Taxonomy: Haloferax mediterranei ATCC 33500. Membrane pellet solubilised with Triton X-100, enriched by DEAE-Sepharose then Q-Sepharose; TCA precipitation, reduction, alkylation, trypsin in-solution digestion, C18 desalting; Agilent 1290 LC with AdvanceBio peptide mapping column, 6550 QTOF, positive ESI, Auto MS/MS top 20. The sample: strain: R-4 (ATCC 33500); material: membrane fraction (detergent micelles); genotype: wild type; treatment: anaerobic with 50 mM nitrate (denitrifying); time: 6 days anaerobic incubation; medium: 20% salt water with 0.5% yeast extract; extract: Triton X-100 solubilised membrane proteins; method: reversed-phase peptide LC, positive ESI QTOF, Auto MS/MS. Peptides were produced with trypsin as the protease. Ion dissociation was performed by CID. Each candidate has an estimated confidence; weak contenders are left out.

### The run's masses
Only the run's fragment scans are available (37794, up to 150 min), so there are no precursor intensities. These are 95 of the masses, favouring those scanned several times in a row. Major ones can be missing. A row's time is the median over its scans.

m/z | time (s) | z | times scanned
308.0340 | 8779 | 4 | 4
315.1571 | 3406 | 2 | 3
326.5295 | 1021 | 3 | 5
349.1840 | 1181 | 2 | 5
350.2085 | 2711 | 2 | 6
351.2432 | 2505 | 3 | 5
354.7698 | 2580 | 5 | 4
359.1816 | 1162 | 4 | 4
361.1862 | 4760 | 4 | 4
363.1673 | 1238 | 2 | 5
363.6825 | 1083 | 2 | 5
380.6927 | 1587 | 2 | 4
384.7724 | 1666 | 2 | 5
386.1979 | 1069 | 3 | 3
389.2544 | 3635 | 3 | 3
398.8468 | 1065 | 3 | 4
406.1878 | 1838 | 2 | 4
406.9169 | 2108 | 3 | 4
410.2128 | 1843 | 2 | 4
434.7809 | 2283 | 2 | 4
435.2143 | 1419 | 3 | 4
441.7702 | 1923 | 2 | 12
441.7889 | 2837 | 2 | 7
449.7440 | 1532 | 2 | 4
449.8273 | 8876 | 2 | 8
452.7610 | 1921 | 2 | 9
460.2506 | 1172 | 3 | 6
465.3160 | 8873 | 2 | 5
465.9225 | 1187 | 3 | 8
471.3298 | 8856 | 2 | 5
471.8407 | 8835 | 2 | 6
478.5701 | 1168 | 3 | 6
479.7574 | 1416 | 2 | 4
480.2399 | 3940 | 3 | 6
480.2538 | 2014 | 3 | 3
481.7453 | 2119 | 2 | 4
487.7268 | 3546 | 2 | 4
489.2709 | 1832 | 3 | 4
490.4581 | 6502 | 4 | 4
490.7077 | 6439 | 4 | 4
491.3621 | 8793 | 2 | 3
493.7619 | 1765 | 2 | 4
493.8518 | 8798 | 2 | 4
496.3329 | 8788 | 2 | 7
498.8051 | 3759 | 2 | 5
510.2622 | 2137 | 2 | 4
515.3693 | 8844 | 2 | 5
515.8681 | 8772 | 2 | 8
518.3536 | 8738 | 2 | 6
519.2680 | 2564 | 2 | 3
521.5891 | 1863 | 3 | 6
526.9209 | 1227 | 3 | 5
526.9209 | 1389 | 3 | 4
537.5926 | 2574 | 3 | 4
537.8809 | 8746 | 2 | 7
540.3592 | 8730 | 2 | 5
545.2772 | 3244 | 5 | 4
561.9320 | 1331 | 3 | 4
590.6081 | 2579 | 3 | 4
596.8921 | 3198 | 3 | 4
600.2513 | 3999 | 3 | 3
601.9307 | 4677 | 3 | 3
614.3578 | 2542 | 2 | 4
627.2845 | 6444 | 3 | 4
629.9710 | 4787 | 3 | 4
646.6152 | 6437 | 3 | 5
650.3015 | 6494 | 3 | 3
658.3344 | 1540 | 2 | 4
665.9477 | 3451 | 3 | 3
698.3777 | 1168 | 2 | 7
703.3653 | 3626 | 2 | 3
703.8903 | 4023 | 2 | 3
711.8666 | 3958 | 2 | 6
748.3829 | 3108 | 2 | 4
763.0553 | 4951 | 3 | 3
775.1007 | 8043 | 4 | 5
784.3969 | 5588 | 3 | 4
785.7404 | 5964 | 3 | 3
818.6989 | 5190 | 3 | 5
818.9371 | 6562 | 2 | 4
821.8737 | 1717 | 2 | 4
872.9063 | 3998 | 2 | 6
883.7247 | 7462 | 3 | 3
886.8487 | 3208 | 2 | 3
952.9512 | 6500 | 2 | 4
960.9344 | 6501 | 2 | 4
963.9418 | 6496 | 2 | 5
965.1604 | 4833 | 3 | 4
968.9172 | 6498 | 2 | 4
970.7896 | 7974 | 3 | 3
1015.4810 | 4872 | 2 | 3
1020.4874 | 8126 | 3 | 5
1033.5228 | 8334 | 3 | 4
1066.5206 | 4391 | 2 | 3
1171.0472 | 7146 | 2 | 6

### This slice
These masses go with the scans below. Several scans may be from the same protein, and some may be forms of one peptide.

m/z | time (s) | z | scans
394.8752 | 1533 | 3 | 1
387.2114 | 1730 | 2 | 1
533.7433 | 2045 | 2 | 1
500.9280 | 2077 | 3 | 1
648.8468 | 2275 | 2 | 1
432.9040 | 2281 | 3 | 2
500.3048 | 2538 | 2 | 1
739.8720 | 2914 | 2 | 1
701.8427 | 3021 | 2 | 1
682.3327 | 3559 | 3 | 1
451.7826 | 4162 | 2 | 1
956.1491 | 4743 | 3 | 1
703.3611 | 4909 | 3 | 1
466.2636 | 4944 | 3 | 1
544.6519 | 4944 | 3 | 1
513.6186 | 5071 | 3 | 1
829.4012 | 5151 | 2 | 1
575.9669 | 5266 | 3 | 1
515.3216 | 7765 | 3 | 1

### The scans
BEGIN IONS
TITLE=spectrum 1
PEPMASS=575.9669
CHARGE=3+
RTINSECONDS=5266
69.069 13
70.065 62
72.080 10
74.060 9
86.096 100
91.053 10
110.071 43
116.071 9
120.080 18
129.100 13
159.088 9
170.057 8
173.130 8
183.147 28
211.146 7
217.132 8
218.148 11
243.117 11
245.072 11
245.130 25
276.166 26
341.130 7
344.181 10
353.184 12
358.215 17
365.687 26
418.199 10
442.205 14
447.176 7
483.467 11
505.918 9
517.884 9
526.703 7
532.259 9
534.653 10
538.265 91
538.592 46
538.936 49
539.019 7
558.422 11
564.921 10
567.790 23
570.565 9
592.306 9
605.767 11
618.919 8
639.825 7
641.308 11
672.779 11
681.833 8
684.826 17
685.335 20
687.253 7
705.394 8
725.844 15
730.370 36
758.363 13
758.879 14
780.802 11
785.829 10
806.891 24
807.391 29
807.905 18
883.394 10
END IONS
Proposed peptide: IPFSDWLHPDLETR
How sure: highly likely, 90%
Source protein: acetyl-CoA C-acyltransferase (aca1, I3RB67)
Peak assignments: immonium L/I at 86.096 | b9-H2O++ at 538.265 | immonium P at 70.065 | immonium H at 110.071 | y6 at 730.370 | y13++ 13C at 807.391 | a2 at 183.147 | y6++ at 365.687 | y2 at 276.166 | y13++ at 806.891 | immonium F at 120.080 | b3 at 358.215 | y11++ at 684.826 | b12++ at 725.844 | y12++ at 758.363 | y10++ at 641.308 | internal LET at 344.181 | immonium T at 74.060 | b2 at 211.146

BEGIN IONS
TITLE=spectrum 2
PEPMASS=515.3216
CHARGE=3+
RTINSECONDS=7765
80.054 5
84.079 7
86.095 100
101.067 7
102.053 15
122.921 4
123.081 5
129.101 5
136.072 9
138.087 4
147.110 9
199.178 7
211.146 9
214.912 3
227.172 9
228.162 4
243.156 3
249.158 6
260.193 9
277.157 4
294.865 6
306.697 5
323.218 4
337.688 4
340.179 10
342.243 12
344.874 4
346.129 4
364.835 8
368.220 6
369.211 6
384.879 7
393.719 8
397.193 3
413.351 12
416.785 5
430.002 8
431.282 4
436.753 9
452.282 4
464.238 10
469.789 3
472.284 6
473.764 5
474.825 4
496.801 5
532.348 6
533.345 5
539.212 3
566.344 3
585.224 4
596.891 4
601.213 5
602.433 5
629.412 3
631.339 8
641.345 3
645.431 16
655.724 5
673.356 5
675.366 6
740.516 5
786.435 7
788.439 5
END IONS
Proposed peptide: none found

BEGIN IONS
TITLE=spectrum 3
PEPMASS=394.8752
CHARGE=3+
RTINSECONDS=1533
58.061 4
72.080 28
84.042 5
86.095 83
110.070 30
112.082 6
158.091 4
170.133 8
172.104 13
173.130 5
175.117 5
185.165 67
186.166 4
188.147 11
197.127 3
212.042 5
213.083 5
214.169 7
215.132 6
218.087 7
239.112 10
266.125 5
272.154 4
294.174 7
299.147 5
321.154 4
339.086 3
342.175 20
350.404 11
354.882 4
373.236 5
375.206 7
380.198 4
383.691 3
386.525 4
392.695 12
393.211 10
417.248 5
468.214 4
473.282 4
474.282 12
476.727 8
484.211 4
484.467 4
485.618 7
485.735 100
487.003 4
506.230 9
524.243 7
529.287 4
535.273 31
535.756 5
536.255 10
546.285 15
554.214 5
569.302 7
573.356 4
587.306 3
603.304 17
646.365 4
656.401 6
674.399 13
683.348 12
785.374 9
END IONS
Proposed peptide: LVGETHELER
How sure: almost certain, 99%
Source protein: UPF0201 protein HFX_0137 (HFX_0137, I3R0W9)
Peak assignments: y8++ at 485.735 | immonium L/I at 86.095 | a2 at 185.165 | y9++ at 535.273 | immonium H at 110.070 | immonium V at 72.080 | y5++ at 342.175 | y4 at 546.285 | y6++ at 392.695 | y5 at 683.348 | y8-H2O++ at 476.727 | y3 at 417.248 | y1 at 175.117 | y1-NH3 at 158.091 | a2 13C at 186.166 | b7++ at 383.691

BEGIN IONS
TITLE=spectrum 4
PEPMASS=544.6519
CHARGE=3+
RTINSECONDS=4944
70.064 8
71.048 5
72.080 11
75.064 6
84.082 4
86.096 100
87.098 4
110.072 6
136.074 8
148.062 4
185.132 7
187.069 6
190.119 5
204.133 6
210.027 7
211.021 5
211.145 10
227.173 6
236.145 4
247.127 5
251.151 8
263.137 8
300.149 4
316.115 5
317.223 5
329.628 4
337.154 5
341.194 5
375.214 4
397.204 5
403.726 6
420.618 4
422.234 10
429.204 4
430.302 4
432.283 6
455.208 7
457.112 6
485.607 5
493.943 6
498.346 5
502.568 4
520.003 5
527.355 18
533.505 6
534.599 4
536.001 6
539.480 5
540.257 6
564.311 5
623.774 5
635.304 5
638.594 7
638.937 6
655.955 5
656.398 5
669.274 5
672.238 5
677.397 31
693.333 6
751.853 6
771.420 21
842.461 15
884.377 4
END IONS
Proposed peptide: LHALELIADEPIIGK
How sure: almost certain, 99%
Source protein: Uncharacterized protein (HFX_6118, I3RAI2)
Peak assignments: immonium L/I at 86.096 | b6 at 677.397 | y7 at 771.420 | y5 at 527.355 | y8 at 842.461 | internal PI at 211.145 | immonium P at 70.064 | b2 at 251.151 | immonium H at 110.072 | y2 at 204.133 | internal LI at 227.173 | y6 at 656.398 | internal ADE at 316.115 | y3 at 317.223 | b5 at 564.311 | y4 at 430.302 | immonium L/I 13C at 87.098

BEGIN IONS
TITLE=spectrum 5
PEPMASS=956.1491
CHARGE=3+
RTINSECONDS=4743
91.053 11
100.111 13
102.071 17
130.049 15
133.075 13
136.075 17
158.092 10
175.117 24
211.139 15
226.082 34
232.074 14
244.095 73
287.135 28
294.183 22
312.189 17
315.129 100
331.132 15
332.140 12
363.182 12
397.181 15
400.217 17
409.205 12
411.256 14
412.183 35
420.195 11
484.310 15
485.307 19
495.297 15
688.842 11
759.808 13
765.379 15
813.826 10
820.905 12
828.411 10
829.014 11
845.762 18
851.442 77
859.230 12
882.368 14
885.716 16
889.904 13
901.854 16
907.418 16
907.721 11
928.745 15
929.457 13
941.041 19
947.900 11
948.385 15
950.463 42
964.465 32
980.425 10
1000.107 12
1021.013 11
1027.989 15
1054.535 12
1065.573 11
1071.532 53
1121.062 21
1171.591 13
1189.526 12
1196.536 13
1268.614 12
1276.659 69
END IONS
Proposed peptide: (ac)-SNAPLTVTLNDERPHDLSVAPSFSTR
How sure: highly likely, 90%
Source protein: Uncharacterized protein (HFX_1138, I3R3P4)
Peak assignments: b3 at 315.129 | y23+++ at 851.442 | b2 at 244.095 | y23++ at 1276.659 | y19++ at 1071.532 | parent-NH3+++ at 950.463 | b4 at 412.183 | b2-H2O at 226.082 | y17++ at 964.465 | a3 at 287.135 | y1 at 175.117 | internal PLT-H2O at 294.183 | y20++ at 1121.062 | internal PLT at 312.189 | y7 at 765.379 | b1 at 130.049 | y21++ at 1171.591 | y18++ at 1021.013 | y1-NH3 at 158.092

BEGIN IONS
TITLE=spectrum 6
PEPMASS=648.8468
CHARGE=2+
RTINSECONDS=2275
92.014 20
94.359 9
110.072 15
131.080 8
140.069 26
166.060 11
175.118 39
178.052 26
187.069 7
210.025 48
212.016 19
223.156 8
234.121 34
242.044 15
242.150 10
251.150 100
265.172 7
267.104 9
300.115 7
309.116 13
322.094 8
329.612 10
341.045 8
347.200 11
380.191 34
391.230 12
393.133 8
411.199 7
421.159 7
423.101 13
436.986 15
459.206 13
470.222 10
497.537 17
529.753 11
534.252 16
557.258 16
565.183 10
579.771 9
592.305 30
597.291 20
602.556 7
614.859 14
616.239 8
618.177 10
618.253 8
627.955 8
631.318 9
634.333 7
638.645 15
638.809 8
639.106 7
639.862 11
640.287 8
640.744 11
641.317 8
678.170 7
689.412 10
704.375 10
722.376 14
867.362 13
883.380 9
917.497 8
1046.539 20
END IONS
Proposed peptide: LHEQTILDTAR
How sure: almost certain, 99%
Source protein: UPF0201 protein HFX_0137 (HFX_0137, I3R0W9)
Peak assignments: b2 at 251.150 | y1 at 175.118 | b3 at 380.191 | y10++ at 592.305 | y9 at 1046.539 | immonium H at 110.072 | b6 at 722.376 | y3 at 347.200 | b6-H2O at 704.375 | a2 at 223.156 | y8 at 917.497

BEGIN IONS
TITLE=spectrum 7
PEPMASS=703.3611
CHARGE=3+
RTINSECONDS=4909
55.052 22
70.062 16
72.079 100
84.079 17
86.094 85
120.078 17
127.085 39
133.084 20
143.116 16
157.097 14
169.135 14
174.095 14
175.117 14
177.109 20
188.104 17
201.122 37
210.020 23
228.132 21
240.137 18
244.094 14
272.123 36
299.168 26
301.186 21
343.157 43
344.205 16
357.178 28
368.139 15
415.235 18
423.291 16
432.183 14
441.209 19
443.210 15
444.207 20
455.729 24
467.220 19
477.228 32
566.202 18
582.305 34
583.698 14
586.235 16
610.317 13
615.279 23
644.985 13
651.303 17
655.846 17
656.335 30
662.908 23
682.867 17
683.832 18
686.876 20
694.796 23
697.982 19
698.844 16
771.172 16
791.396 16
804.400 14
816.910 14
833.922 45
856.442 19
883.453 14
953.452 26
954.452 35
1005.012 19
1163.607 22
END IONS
Proposed peptide: VGDAVENLFPGVELTHEPGK
How sure: highly likely, 90%
Source protein: UPF0201 protein HFX_0137 (HFX_0137, I3R0W9)
Peak assignments: immonium V at 72.079 | immonium L/I at 86.094 | y15++ at 833.922 | b4 at 343.157 | b3 at 272.123 | y11++ at 582.305 | internal ENL at 357.178 | y8++ at 455.729 | y11 at 1163.607 | y3 at 301.186 | y19++ at 1005.012 | internal LFPG at 415.235 | y12++ at 655.846 | immonium F at 120.078 | y6-NH3 at 651.303 | immonium P at 70.062 | b2 at 157.097 | y16++ at 883.453 | internal GDA at 244.094

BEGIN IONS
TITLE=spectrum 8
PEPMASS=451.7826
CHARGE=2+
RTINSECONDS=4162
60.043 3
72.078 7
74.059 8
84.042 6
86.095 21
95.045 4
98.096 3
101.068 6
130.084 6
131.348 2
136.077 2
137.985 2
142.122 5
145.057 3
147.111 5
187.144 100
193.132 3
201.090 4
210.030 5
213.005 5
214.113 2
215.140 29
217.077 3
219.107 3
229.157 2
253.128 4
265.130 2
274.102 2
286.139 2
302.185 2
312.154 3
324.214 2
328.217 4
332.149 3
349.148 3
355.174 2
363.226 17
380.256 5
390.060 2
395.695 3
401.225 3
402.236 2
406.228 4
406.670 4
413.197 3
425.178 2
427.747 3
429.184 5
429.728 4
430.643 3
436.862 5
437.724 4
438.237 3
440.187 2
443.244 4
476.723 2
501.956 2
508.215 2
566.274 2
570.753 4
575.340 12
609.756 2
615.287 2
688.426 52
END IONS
Proposed peptide: TILSELVK
How sure: highly likely, 85%
Source protein: Uncharacterized protein (HFX_6118, I3RAI2)
Peak assignments: a2 at 187.144 | y6 at 688.426 | b2 at 215.140 | immonium L/I at 86.095 | y5 at 575.340 | a1 at 74.059 | y1-NH3 at 130.084 | y1 at 147.111 | y2-NH3 at 229.157

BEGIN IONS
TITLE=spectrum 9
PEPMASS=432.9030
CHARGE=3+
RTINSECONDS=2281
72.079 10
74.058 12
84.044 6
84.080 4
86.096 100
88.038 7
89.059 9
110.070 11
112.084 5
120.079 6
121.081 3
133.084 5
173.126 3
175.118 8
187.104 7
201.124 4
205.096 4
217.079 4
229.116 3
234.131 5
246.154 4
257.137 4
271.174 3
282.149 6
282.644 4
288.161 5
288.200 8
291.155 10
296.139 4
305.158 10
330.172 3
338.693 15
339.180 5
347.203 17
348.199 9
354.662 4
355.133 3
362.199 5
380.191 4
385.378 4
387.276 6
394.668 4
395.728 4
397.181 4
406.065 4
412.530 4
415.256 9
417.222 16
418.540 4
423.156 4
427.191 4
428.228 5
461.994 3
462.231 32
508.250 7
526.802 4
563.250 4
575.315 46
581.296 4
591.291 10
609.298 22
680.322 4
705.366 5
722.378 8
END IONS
The same neutral mass as scan 6, in a different charge state and at about the same time. Recurring here: that scan's b3, b6, y1 and y3.
Proposed peptide: LHEQTILDTAR
How sure: almost certain, 99%
Source protein: UPF0201 protein HFX_0137 (HFX_0137, I3R0W9)
Peak assignments: immonium L/I at 86.096 | y5 at 575.315 | y4 at 462.231 | b5 at 609.298 | y3 at 347.203 | immonium H at 110.070 | b5-H2O at 591.291 | b5++ at 305.158 | b6 at 722.378 | y1 at 175.118 | immonium D at 88.038 | b4 at 508.250 | immonium E-H2O at 84.044 | b6-NH3 at 705.366 | y5++ at 288.161 | b3 at 380.191 | y2 at 246.154 | internal LD-CO at 201.124 | y3-NH3 at 330.172 | internal LD at 229.116

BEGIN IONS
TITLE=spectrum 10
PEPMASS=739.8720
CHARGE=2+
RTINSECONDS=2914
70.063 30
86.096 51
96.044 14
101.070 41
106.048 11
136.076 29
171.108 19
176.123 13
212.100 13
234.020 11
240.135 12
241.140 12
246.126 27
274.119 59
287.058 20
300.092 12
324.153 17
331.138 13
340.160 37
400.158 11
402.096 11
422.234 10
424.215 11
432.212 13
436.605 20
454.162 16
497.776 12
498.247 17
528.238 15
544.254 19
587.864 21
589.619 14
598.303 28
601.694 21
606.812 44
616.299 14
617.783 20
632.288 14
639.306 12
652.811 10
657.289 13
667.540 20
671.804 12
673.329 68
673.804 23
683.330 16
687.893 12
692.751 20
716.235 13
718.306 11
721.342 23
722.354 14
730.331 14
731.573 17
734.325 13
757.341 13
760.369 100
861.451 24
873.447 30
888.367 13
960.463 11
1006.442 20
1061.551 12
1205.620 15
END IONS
Proposed peptide: LC(cam)GSSLTTLNDAAR
How sure: highly likely, 90%
Source protein: acetyl-CoA C-acyltransferase (aca1, I3RB67)
Peak assignments: b2 at 274.119 | immonium L/I at 86.096 | a2 at 246.126 | y8 at 861.451 | y13++ at 683.330 | y12 at 1205.620 | y4 at 432.212 | b3 at 331.138 | y10 at 1061.551 | b4-H2O at 400.158

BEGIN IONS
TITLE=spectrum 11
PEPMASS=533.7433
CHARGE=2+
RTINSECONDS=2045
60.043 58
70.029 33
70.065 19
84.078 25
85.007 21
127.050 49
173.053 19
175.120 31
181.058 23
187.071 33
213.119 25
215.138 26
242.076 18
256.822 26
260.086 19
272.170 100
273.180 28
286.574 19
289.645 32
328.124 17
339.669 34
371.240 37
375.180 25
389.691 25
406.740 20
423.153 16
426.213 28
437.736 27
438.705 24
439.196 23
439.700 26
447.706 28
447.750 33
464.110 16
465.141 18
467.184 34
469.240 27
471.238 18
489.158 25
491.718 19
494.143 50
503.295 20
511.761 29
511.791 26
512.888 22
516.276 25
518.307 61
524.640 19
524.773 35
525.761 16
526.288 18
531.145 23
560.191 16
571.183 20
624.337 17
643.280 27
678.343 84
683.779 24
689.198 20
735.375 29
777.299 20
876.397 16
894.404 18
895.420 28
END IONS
Proposed peptide: GDSEC(cam)FVPR
How sure: highly likely, 90%
Source protein: Uncharacterized protein (HFX_6118, I3RAI2)
Peak assignments: y2 at 272.170 | y5 at 678.343 | y4 at 518.307 | y3 at 371.240 | y5++ at 339.669 | y1 at 175.120 | y7++ at 447.706 | y7-NH3++ 13C at 439.700 | y7-H2O++ at 438.705 | b5-H2O at 531.145 | y7-NH3++ at 439.196 | b7-H2O at 777.299 | b2 at 173.053 | b3 at 260.086 | immonium P at 70.065 | y7 at 894.404 | b3-H2O at 242.076 | y7-H2O at 876.397

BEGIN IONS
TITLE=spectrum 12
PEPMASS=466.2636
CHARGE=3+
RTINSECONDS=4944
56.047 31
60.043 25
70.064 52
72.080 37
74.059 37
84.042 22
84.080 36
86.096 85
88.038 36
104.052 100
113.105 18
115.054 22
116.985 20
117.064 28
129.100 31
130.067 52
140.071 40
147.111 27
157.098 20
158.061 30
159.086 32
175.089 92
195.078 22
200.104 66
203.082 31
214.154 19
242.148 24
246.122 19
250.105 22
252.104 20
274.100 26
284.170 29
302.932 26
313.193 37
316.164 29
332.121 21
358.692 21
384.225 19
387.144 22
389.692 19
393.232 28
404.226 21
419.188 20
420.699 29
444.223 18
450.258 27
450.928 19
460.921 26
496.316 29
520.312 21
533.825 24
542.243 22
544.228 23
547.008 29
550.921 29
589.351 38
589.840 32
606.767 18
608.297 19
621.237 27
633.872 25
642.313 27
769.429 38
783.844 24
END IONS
Proposed peptide: MAQIALSWVLHK
How sure: almost certain, 99%
Source protein: Aldo/keto reductase (HFX_1244, I3R3Z7)
Peak assignments: immonium M at 104.052 | a2 at 175.089 | immonium L/I at 86.096 | y6 at 769.429 | y1++ at 74.059 | immonium V at 72.080 | immonium K-NH3 at 84.080 | y1-H2O at 129.100 | b2 at 203.082 | y2 at 284.170 | y4 at 496.316 | y1 at 147.111 | immonium S at 60.043 | y9++ at 533.825 | immonium Q-NH3 at 84.042 | b4 at 444.223

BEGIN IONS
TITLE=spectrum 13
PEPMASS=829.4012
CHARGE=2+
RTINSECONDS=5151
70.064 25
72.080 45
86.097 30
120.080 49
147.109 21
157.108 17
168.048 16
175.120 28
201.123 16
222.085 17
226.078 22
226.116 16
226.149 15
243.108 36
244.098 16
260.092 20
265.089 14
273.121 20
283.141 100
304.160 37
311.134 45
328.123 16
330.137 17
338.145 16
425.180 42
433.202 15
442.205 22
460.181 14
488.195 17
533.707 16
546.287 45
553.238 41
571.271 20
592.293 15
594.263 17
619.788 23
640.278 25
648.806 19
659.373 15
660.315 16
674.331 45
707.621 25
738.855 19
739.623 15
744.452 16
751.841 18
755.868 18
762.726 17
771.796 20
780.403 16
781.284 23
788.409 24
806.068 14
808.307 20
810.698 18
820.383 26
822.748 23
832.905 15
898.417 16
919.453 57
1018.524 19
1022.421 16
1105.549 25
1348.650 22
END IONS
Proposed peptide: FYNQSVMEILEER
How sure: almost certain, 99%
Source protein: Uncharacterized protein (HFX_6118, I3RAI2)
Peak assignments: a2 at 283.141 | y7 at 919.453 | immonium F at 120.080 | b2 at 311.134 | y4 at 546.287 | y11++ at 674.331 | immonium V at 72.080 | b3 at 425.180 | b4 at 553.238 | y2 at 304.160 | internal NQ at 243.108 | immonium L/I at 86.097 | y1 at 175.120 | parent-H2O++ at 820.383 | y9 at 1105.549 | b5 at 640.278 | y6 at 788.409 | y8 at 1018.524 | y12++ at 755.868 | y1-H2O at 157.108 | y5 at 659.373 | y3 at 433.202

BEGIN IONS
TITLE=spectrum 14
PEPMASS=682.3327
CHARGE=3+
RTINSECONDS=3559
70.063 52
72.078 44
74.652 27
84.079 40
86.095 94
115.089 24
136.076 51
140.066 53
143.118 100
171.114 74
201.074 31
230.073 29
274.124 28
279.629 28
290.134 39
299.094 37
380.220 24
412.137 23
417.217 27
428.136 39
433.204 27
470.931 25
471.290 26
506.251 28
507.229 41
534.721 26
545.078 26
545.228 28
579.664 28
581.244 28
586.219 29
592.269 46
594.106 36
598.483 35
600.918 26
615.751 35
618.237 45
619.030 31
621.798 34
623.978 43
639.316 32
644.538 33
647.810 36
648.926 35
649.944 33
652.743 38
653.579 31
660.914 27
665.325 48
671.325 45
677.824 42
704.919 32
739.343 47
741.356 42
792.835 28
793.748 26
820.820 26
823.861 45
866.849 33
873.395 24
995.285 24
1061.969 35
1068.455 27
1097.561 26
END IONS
Proposed peptide: AVESGDGAVYPIAGVEHMSR
How sure: about even, 60%
Source protein: acetyl-CoA C-acyltransferase (aca1, I3RB67), if the peptide is right
Peak assignments: a2 at 143.118 | immonium L/I at 86.095 | b2 at 171.114 | immonium P at 70.063 | immonium Y at 136.076 | y12-NH3++ at 671.325 | immonium V at 72.078 | y11-NH3++ at 621.798

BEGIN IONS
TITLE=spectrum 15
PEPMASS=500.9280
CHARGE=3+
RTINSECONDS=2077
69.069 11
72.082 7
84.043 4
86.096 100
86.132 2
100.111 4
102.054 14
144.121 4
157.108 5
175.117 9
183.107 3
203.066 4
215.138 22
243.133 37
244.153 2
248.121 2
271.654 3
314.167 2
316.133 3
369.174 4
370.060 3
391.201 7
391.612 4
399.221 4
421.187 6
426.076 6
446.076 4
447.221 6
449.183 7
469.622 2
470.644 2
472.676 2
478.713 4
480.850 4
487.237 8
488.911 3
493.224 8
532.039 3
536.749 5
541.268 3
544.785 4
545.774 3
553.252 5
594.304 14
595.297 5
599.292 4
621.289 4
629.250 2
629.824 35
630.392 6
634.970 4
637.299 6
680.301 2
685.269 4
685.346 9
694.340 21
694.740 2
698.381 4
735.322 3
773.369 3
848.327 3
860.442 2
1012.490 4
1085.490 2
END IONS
Proposed peptide: IEAPVRDTEVTDR
How sure: almost certain, 99%
Source protein: UPF0201 protein HFX_0137 (HFX_0137, I3R0W9)
Peak assignments: immonium L/I at 86.096 | b2 at 243.133 | y11++ at 629.824 | a2 at 215.138 | y12++ at 694.340 | immonium E at 102.054 | y10++ at 594.304 | y12-H2O++ at 685.346 | y1 at 175.117 | y8-H2O++ at 487.237 | immonium V at 72.082 | y3 at 391.201 | y1-H2O at 157.108 | immonium E-H2O at 84.043 | y9++ at 545.774 | b3 at 314.167

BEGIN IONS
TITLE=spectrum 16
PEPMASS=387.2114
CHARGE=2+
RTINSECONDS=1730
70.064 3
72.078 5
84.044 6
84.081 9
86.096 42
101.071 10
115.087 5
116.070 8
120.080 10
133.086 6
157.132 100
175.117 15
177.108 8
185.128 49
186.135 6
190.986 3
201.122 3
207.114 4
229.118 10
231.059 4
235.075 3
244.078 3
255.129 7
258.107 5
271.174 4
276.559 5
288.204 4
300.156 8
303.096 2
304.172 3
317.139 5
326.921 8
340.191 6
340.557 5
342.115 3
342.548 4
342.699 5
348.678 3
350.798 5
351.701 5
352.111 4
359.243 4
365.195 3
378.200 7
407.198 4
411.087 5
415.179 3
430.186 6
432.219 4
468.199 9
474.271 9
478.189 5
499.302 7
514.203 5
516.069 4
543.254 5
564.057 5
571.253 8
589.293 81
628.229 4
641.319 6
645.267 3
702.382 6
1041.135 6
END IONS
Proposed peptide: ALDDAIR
How sure: almost certain, 99%
Source protein: Aldo/keto reductase (HFX_1244, I3R3Z7)
Peak assignments: a2 at 157.132 | y5 at 589.293 | b2 at 185.128 | immonium L/I at 86.096 | y1 at 175.117 | internal LD at 229.118 | y4 at 474.271 | b3 at 300.156 | parent-H2O++ at 378.200 | y6 at 702.382 | y2-NH3 at 271.174 | y3 at 359.243 | y2 at 288.204 | b4 at 415.179

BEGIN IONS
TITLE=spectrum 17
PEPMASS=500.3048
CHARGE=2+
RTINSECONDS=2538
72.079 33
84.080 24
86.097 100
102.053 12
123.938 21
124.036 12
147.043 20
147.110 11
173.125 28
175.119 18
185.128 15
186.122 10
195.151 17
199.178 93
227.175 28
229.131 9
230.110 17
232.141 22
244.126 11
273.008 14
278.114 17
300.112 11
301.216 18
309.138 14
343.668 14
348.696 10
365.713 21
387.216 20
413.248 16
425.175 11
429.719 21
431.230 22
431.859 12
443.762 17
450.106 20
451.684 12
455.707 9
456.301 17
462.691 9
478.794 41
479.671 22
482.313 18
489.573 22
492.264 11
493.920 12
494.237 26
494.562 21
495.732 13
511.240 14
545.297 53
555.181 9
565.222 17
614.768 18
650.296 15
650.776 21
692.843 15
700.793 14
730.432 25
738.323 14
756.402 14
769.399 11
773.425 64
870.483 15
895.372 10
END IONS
Proposed peptide: ILGK(carb)ALEGR
How sure: more likely than not, 80%
Source protein: Aldo/keto reductase (HFX_1244, I3R3Z7), if the peptide is right
Peak assignments: immonium L/I at 86.097 | a2 at 199.178 | y7 at 773.425 | y5 at 545.297 | b2 at 227.175 | y2 at 232.141 | y7++ at 387.216 | y1 at 175.119 | y8++ at 443.762 | b8++ at 413.248 | y7-NH3 at 756.402

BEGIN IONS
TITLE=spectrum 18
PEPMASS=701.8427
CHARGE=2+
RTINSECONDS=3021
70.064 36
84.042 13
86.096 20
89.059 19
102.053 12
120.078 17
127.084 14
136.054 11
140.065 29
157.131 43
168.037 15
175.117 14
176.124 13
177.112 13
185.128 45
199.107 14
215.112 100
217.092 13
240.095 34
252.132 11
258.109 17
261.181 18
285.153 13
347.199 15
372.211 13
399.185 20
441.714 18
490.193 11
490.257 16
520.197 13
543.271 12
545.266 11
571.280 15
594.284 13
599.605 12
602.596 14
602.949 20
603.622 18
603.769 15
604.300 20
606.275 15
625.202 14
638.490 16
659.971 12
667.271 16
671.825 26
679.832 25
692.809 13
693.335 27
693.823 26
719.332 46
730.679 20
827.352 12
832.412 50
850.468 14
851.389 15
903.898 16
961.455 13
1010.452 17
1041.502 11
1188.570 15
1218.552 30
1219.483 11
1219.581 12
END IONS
Proposed peptide: AIEQELDNSLDR
How sure: almost certain, 99%
Source protein: Aldo/keto reductase (HFX_1244, I3R3Z7)
Peak assignments: y7 at 832.412 | y6 at 719.332 | b2 at 185.128 | a2 at 157.131 | y10 at 1218.552 | parent-NH3++ at 693.335 | immonium L/I at 86.096 | y5 at 604.300 | y4 at 490.257 | b5 at 571.280 | y1 at 175.117 | y8 at 961.455 | a5 at 543.271 | y9++ at 545.266

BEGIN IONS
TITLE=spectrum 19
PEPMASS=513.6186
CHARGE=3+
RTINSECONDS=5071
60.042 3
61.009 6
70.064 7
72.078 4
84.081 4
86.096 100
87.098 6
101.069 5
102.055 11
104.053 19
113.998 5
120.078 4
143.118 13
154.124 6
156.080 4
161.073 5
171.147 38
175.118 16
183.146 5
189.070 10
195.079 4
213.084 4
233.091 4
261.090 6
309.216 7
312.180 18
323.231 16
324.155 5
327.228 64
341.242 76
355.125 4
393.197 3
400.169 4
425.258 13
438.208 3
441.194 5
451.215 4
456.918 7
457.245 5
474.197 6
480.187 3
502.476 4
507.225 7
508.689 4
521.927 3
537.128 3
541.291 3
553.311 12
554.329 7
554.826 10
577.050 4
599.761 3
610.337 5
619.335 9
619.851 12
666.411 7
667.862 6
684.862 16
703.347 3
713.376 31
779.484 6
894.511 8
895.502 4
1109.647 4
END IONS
Proposed peptide: LGMETLDLLQIHR
How sure: almost certain, 99%
Source protein: Aldo/keto reductase (HFX_1244, I3R3Z7)
Peak assignments: immonium L/I at 86.096 | y12++ at 713.376 | immonium M at 104.053 | y2 at 312.180 | y1 at 175.118 | y11++ at 684.862 | a2 at 143.118 | y3 at 425.258 | y4 at 553.311 | immonium E at 102.055 | y9++ at 554.826 | y10++ at 619.335 | y7 at 894.511 | y5 at 666.411 | immonium L/I 13C at 87.098 | y6 at 779.484 | y10-H2O++ at 610.337 | immonium Q at 101.069

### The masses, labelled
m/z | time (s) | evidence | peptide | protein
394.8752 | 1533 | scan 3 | LVGETHELER | UPF0201 protein HFX_0137 (I3R0W9)
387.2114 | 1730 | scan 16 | ALDDAIR | Aldo/keto reductase (I3R3Z7)
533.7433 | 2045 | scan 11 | GDSEC(cam)FVPR | Uncharacterized protein (I3RAI2)
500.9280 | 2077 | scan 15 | IEAPVRDTEVTDR | UPF0201 protein HFX_0137 (I3R0W9)
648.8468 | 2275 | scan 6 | LHEQTILDTAR | UPF0201 protein HFX_0137 (I3R0W9)
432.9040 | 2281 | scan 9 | LHEQTILDTAR | UPF0201 protein HFX_0137 (I3R0W9)
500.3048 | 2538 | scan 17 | ILGK(carb)ALEGR (uncertain) | Aldo/keto reductase (I3R3Z7), if the peptide is right
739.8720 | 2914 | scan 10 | LC(cam)GSSLTTLNDAAR | aca1
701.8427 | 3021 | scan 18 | AIEQELDNSLDR | Aldo/keto reductase (I3R3Z7)
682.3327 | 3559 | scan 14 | AVESGDGAVYPIAGVEHMSR (uncertain) | aca1, if the peptide is right
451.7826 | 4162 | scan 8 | TILSELVK | Uncharacterized protein (I3RAI2)
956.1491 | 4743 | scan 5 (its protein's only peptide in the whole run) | (ac)-SNAPLTVTLNDERPHDLSVAPSFSTR | Uncharacterized protein (I3R3P4) (rests on one peptide)
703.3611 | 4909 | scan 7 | VGDAVENLFPGVELTHEPGK | UPF0201 protein HFX_0137 (I3R0W9)
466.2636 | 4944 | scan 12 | MAQIALSWVLHK | Aldo/keto reductase (I3R3Z7)
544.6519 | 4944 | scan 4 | LHALELIADEPIIGK | Uncharacterized protein (I3RAI2)
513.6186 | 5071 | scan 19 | LGMETLDLLQIHR | Aldo/keto reductase (I3R3Z7)
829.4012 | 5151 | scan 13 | FYNQSVMEILEER | Uncharacterized protein (I3RAI2)
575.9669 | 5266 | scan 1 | IPFSDWLHPDLETR | aca1
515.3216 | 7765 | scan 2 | unlabelled | -

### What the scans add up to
- Scans 1 and 10: 2 peptides of acetyl-CoA C-acyltransferase (aca1, I3RB67). These scans cover residues 92-105 and 126-139 of its 381 residues. Scan 14 may belong here too.
- Scans 3, 6, 7, 9 and 15: 4 peptides of UPF0201 protein HFX_0137 (HFX_0137, I3R0W9). These scans cover residues 9-51 and 56-66 of its 138 residues.
- Scans 4, 8, 11 and 13: 4 peptides of Uncharacterized protein (HFX_6118, I3RAI2). These scans cover residues 27-41, 54-61 and 107-128 of its 190 residues.
- Scans 12, 16, 18 and 19: 4 peptides of Aldo/keto reductase (HFX_1244, I3R3Z7). These scans cover residues 103-127, 140-146 and 265-276 of its 324 residues. Scan 17 may belong here too.